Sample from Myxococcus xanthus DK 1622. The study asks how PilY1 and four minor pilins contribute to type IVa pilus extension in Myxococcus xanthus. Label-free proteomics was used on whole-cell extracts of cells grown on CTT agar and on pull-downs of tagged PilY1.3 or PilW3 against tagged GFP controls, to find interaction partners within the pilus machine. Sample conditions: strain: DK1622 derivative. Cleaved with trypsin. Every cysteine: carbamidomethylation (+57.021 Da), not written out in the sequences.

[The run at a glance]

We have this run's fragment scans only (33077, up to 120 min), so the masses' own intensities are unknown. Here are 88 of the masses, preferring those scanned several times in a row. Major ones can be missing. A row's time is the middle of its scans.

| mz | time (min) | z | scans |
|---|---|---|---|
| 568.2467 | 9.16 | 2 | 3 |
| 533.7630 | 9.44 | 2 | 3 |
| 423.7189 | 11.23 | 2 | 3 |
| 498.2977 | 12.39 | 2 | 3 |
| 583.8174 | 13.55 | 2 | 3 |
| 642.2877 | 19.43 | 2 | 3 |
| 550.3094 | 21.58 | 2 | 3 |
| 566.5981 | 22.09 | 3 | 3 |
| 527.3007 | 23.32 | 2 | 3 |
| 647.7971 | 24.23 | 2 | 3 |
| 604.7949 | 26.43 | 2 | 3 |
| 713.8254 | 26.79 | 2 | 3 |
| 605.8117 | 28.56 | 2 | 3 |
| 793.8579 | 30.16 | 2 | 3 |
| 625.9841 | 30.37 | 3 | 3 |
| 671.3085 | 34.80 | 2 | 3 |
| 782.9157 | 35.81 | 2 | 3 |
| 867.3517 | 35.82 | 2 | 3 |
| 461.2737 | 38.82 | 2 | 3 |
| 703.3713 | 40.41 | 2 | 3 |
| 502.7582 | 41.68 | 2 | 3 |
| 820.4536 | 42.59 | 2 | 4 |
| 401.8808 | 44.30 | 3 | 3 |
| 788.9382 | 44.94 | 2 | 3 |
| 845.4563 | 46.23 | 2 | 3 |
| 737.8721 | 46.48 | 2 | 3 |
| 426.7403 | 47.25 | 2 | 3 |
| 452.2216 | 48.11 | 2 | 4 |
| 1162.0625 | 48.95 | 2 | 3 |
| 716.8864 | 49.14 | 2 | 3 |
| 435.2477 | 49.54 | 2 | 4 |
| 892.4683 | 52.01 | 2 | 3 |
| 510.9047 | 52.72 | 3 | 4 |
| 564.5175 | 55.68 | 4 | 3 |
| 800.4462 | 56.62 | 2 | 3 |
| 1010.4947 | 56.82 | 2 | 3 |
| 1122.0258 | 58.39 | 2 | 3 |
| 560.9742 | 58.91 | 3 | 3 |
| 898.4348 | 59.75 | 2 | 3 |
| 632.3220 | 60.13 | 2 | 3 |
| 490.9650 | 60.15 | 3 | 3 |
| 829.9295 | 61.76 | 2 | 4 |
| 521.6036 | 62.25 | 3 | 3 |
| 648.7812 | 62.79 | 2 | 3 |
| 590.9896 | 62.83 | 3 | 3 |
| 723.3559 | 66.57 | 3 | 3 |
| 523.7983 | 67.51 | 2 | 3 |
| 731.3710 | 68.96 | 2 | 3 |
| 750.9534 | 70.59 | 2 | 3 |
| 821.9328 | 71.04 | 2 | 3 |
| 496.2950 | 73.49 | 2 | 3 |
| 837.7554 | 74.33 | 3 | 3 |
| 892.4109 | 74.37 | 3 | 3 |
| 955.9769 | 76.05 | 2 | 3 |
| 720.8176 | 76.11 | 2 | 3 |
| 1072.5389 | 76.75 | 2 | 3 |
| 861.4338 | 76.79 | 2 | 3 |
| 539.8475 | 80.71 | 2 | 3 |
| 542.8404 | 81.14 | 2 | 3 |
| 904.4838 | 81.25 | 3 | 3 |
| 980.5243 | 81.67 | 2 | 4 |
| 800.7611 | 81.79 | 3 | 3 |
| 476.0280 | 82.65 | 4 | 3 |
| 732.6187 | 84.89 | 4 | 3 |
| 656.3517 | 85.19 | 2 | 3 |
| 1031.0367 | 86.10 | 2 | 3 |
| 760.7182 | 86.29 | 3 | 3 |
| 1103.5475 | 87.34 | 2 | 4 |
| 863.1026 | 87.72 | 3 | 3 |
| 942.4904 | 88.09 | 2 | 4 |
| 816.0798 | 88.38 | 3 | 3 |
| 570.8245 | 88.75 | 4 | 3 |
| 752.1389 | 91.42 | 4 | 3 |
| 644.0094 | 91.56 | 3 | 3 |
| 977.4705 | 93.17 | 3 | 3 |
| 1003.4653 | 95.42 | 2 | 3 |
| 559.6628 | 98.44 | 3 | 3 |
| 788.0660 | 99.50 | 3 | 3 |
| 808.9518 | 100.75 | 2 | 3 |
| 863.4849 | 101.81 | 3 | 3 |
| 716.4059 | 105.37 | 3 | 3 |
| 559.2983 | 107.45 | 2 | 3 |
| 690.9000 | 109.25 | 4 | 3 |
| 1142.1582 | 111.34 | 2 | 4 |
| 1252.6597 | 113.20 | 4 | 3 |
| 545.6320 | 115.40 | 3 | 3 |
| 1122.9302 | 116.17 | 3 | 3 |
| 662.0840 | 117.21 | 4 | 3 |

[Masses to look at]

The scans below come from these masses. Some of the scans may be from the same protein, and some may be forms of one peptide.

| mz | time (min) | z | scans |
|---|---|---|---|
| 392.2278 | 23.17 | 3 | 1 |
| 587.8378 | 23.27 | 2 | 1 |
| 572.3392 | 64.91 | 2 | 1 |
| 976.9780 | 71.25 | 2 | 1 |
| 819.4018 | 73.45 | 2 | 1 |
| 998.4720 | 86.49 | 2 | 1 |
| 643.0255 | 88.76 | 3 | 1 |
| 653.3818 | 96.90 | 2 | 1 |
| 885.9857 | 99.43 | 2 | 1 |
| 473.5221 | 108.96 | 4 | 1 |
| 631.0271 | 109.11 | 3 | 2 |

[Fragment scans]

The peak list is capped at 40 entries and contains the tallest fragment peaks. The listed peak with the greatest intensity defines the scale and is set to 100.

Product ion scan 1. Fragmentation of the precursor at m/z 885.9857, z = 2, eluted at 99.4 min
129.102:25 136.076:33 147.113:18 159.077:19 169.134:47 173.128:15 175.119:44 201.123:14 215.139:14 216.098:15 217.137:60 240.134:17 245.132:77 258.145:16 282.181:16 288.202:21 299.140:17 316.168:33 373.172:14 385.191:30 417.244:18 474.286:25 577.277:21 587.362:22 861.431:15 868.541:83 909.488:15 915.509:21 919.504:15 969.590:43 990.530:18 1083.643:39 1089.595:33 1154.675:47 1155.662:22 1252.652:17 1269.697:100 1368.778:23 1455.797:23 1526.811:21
Assigned peaks:
  175.119 y(1)
  288.202 y(2)
  474.286 y(3)
  587.362 y(4)
  868.541 y(7)
  969.590 y(8)
  1083.643 y(9)
  1154.675 y(10)
  1269.697 y(11)
  1368.778 y(12)
  1455.797 y(13)
  1526.811 y(14)
  245.132 b(2)
  316.168 b(3)
  1252.652 y(11)-NH3
  385.191 b(4)-H2O
  217.137 a(2)
  159.077 AS internal
  216.098 NT internal
  240.134 ASV-H2O internal
  258.145 ASV internal
  282.181 PAL internal
  373.172 ASVD internal
Best candidate: LMASVDANTPALLWLR
Posterior probability: 99%
Source protein: Lipoprotein (MXAN_1162, Q1DD51)

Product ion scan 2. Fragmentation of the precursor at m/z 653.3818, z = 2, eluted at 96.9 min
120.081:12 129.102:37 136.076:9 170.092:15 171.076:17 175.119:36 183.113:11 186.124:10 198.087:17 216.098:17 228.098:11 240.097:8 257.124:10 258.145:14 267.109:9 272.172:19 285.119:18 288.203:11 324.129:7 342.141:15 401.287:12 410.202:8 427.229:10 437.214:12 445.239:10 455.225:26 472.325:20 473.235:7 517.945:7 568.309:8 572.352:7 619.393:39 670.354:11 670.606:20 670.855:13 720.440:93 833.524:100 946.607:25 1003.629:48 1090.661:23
Assigned peaks:
  175.119 y(1)
  288.203 y(2)
  401.287 y(3)
  472.325 y(4)
  619.393 y(5)
  720.440 y(6)
  833.524 y(7)
  946.607 y(8)
  1003.629 y(9)
  1090.661 y(10)
  216.098 b(3)
  473.235 b(6)
  198.087 b(3)-H2O
  285.119 b(4)-H2O
  342.141 b(5)-H2O
  455.225 b(6)-H2O
  568.309 b(7)-H2O
  445.239 a(6)
  258.145 SGL internal
  120.081 Imm-F
Best candidate: GGTSGLLTFALLR
Posterior probability: 99%
Source protein: Lipoprotein (MXAN_1162, Q1DD51)

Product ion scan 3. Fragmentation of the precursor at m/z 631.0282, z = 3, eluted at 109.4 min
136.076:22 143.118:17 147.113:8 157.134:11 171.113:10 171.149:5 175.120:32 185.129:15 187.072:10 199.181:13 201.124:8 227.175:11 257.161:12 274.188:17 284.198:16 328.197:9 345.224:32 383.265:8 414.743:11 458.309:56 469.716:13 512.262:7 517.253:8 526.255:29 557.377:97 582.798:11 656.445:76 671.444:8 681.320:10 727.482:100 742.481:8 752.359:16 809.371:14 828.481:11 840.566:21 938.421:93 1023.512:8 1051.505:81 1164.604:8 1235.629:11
Assigned peaks:
  175.120 y(1)
  274.188 y(2)
  345.224 y(3)
  458.309 y(4)
  557.377 y(5)
  656.445 y(6)
  727.482 y(7)
  840.566 y(8)
  681.320 b(6)
  752.359 b(7)
  809.371 b(8)
  938.421 b(9)
  469.716 b(9)++
  1051.505 b(10)
  526.255 b(10)++
  582.798 b(11)++
  1235.629 b(12)
  257.161 y(2)-NH3
  328.197 y(3)-NH3
  517.253 b(10)-H2O++
  1023.512 a(10)
  143.118 AV-CO internal
  157.134 AL-CO internal
  171.113 AV internal
  185.129 AL internal
  187.072 GE internal
  199.181 LL-CO internal
  227.175 LL internal
  284.198 LAV internal
  383.265 LAVV internal
Best candidate: TALHEEAGELLAVVLAVR
Posterior probability: 99%
Source protein: Lipoprotein (MXAN_1162, Q1DD51)

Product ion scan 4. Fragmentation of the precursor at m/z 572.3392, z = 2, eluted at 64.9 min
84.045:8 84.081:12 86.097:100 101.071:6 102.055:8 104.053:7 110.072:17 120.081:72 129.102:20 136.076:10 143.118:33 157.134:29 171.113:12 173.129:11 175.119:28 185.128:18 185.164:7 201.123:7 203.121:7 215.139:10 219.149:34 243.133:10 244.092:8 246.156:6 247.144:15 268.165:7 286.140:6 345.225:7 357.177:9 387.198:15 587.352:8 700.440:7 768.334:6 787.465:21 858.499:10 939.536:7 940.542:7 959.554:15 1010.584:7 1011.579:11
Assigned peaks:
  175.119 y(1)
  246.156 y(2)
  345.225 y(3)
  587.352 y(5)
  700.440 y(6)
  787.465 y(7)
  858.499 y(8)
  959.554 y(9)
  185.128 b(2)
  268.165 b(3)-H2O
  157.134 a(2)
  143.118 VA-CO internal
  171.113 VA internal
  173.129 SL-CO internal
  201.123 SL internal
  215.139 LT internal
  243.133 LE internal
  84.045 Imm-E-H2O
  86.097 Imm-L/I
  102.055 Imm-E
Best candidate: ALTASLELVAR
Posterior probability: 99%
Source protein: Lipoprotein (MXAN_1162, Q1DD51)

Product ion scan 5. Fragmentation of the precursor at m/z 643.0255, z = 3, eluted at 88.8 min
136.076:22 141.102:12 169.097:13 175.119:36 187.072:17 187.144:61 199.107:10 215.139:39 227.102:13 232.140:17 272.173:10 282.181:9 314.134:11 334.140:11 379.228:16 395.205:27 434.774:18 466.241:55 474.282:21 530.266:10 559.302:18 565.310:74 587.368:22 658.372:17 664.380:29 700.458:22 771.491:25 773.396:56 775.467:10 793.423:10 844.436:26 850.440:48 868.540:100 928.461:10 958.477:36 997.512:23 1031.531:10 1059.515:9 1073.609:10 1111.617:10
Relative to scan 1, this peptide measures about 156.10 Da heavier. The peaks in common include scan 1's y(1), y(3), y(4) and y(7).
Assigned peaks:
  175.119 y(1)
  474.282 y(3)
  587.368 y(4)
  771.491 y(6)
  868.540 y(7)
  434.774 y(7)++
  559.302 b(5)
  658.372 b(6)
  773.396 b(7)
  844.436 b(8)
  958.477 b(9)
  530.266 b(10)++
  141.102 PA-CO internal
  169.097 PA internal
  187.072 DA internal
  199.107 TP internal
  282.181 PAL internal
Best candidate: RLMASVDANTPALLWLR
Posterior probability: 99%
Source protein: Lipoprotein (MXAN_1162, Q1DD51)
Probably co-isolated: TLEPESASLFGEVVAYGR/3 at m/z 642.33, with b(2) 215.139, y(2) 232.140, y(3) 395.205, y(4) 466.241, y(5) 565.310, y(6) 664.380, y(7) 793.423, y(8) 850.440, b(9) 928.461, y(9) 997.512

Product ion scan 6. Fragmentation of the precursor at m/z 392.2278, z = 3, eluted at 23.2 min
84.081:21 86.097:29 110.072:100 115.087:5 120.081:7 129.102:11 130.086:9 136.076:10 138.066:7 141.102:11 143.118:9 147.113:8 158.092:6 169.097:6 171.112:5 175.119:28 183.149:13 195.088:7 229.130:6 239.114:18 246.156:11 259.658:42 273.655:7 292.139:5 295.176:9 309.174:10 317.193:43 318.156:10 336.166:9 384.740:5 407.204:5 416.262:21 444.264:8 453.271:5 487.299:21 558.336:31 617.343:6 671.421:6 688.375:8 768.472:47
Assigned peaks:
  175.119 y(1)
  246.156 y(2)
  317.193 y(3)
  416.262 y(4)
  487.299 y(5)
  558.336 y(6)
  671.421 y(7)
  768.472 y(8)
  384.740 y(8)++
  453.271 y(9)++
  169.097 b(2)
  407.204 b(4)
  617.343 b(6)
  309.174 b(6)++
  688.375 b(7)
  158.092 y(1)-NH3
  229.130 y(2)-NH3
  141.102 a(2)
  143.118 AV-CO internal
  171.112 AV internal
  239.114 TH internal
  318.156 PTH-H2O internal
  336.166 PTH internal
  86.097 Imm-L/I
  110.072 Imm-H
Best candidate: APTHPLAAVAAR
Posterior probability: 99%
Source protein: Lipoprotein (MXAN_1162, Q1DD51)

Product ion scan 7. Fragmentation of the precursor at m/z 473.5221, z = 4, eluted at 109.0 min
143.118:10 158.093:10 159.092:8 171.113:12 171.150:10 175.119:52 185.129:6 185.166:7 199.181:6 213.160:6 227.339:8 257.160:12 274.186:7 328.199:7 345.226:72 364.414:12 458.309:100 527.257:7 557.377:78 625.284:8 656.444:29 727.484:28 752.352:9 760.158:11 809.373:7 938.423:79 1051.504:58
The same neutral mass as scan 3, in a different charge state and at about the same time. Shared peaks include that scan's b(10), y(1), y(2), y(3), y(4), y(5), y(6) and y(7).
Assigned peaks:
  175.119 y(1)
  274.186 y(2)
  345.226 y(3)
  458.309 y(4)
  557.377 y(5)
  656.444 y(6)
  727.484 y(7)
  752.352 b(7)
  809.373 b(8)
  938.423 b(9)
  1051.504 b(10)
  158.093 y(1)-NH3
  257.160 y(2)-NH3
  328.199 y(3)-NH3
  143.118 AV-CO internal
  171.113 AV internal
  185.129 AL internal
  185.166 VL-CO internal
  213.160 VL internal
Best candidate: TALHEEAGELLAVVLAVR
Posterior probability: 99%
Source protein: Lipoprotein (MXAN_1162, Q1DD51)

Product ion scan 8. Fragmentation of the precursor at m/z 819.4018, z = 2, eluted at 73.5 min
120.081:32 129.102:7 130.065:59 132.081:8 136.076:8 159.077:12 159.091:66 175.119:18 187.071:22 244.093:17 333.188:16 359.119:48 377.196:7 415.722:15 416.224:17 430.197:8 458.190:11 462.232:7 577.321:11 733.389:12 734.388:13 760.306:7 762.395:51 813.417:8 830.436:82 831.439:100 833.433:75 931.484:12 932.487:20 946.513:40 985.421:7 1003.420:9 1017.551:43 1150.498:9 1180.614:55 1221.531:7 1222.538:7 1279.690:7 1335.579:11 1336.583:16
Assigned peaks:
  175.119 y(1)
  377.196 y(3)
  762.395 y(7)
  833.433 y(8)
  946.513 y(9)
  1017.551 y(10)
  1180.614 y(11)
  1279.690 y(12)
  187.071 b(2)
  244.093 b(3)
  359.119 b(4)
  458.190 b(5)
  159.077 a(2)
  136.076 Imm-Y
Best candidate: DAGDVYALAGQSLMAR
Posterior probability: 99%
Source protein: Lipoprotein (MXAN_1162, Q1DD51)

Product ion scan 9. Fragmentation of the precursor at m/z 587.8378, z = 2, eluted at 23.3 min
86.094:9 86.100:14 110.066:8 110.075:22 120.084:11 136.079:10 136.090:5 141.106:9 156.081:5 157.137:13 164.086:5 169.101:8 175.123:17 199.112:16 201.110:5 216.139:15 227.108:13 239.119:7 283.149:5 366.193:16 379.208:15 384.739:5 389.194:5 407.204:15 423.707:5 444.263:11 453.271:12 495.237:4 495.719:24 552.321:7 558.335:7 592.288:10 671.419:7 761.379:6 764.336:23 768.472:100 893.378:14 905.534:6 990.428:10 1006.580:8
The same neutral mass as scan 6, in a different charge state and at about the same time. The peaks in common include that scan's b(4), y(6), y(7), y(8), y(8)++ and y(9)++.
Assigned peaks:
  558.335 y(6)
  671.419 y(7)
  768.472 y(8)
  384.739 y(8)++
  905.534 y(9)
  453.271 y(9)++
  1006.580 y(10)
  552.321 y(11)++
  407.204 b(4)
  389.194 b(4)-H2O
  379.208 a(4)
Best candidate: APTHPLAAVAAR
Posterior probability: 99%
Source protein: Lipoprotein (MXAN_1162, Q1DD51)

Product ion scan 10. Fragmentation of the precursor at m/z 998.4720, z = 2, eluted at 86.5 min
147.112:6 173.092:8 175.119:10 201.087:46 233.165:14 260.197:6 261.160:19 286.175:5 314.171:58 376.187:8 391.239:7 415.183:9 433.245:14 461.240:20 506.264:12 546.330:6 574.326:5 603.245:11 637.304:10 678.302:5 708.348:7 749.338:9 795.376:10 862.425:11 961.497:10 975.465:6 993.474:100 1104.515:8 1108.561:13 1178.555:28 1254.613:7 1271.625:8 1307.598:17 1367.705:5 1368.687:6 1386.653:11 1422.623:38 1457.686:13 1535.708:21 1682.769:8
Assigned peaks:
  147.112 y(1)
  260.197 y(2)
  391.239 y(3)
  506.264 y(4)
  637.304 y(5)
  708.348 y(6)
  795.376 y(7)
  993.474 y(9)
  1178.555 y(11)
  1307.598 y(12)
  1422.623 y(13)
  1535.708 y(14)
  1682.769 y(15)
  201.087 b(2)
  314.171 b(3)
  461.240 b(4)
  574.326 b(5)
  975.465 y(9)-H2O
  1104.515 y(10)-NH3
  173.092 a(2)
  286.175 a(3)
  433.245 a(4)
  546.330 a(5)
  233.165 LF-CO internal
  261.160 LF internal
  376.187 FLD internal
  415.183 LDEG internal
  603.245 PTSAMD internal
Best candidate: AELFLDEGQPTSAMDMLK
Posterior probability: 99%
Source protein: Lipoprotein (MXAN_1162, Q1DD51)
Probably co-isolated: GMTSYADYFVIASAETDR/2 at m/z 998.95, with y(1) 175.119, y(6) 678.302, y(7) 749.338, y(8) 862.425, y(9) 961.497, y(10) 1108.561, y(11) 1271.625, y(12) 1386.653, y(13) 1457.686

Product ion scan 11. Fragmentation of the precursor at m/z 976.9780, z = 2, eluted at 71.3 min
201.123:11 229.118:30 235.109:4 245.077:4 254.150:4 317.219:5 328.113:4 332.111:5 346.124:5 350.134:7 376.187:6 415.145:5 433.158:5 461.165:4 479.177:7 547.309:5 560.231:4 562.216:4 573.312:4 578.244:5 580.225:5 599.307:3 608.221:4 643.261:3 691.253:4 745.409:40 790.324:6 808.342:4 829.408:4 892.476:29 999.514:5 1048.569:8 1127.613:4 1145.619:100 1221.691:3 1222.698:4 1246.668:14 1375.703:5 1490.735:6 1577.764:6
Assigned peaks:
  317.219 y(3)
  547.309 y(5)
  745.409 y(7)
  892.476 y(8)
  1048.569 y(10)
  1145.619 y(11)
  573.312 y(11)++
  1246.668 y(12)
  1375.703 y(13)
  1490.735 y(14)
  1577.764 y(15)
  229.118 b(2)
  376.187 b(3)
  578.244 b(5)
  808.342 b(7)
  1127.613 y(11)-H2O
  560.231 b(5)-H2O
  790.324 b(7)-H2O
  201.123 a(2)
  235.109 FS internal
  245.077 DE internal
  254.150 PGV internal
  328.113 DET-H2O internal
  332.111 SDE internal
  346.124 DET internal
  350.134 FSD internal
  433.158 SDET internal
  479.177 EFSD internal
  599.307 PTTEGL internal
Best candidate: VEFSDETPGVFPTTEGLK
Posterior probability: 99%
Source protein: Lipoprotein (MXAN_1162, Q1DD51)

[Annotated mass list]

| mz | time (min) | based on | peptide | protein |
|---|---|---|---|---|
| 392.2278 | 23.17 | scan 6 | APTHPLAAVAAR | Lipoprotein (Q1DD51) |
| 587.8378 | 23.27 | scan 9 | APTHPLAAVAAR | Lipoprotein (Q1DD51) |
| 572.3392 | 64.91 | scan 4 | ALTASLELVAR | Lipoprotein (Q1DD51) |
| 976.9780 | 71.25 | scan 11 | VEFSDETPGVFPTTEGLK | Lipoprotein (Q1DD51) |
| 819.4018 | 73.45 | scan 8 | DAGDVYALAGQSLMAR | Lipoprotein (Q1DD51) |
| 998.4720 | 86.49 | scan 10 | AELFLDEGQPTSAMDMLK | Lipoprotein (Q1DD51) |
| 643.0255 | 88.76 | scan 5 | RLMASVDANTPALLWLR | Lipoprotein (Q1DD51) |
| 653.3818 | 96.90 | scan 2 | GGTSGLLTFALLR | Lipoprotein (Q1DD51) |
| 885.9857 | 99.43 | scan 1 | LMASVDANTPALLWLR | Lipoprotein (Q1DD51) |
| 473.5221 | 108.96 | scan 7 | TALHEEAGELLAVVLAVR | Lipoprotein (Q1DD51) |
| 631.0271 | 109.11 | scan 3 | TALHEEAGELLAVVLAVR | Lipoprotein (Q1DD51) |

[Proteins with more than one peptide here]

- Scans 1, 2, 3, 4, 5, 6, 7, 8, 9, 10 and 11: 9 peptides of Lipoprotein (MXAN_1162, Q1DD51). These scans cover residues 77-92, 100-122, 316-328, 353-388, 400-416 and 457-474 of its 1259 residues.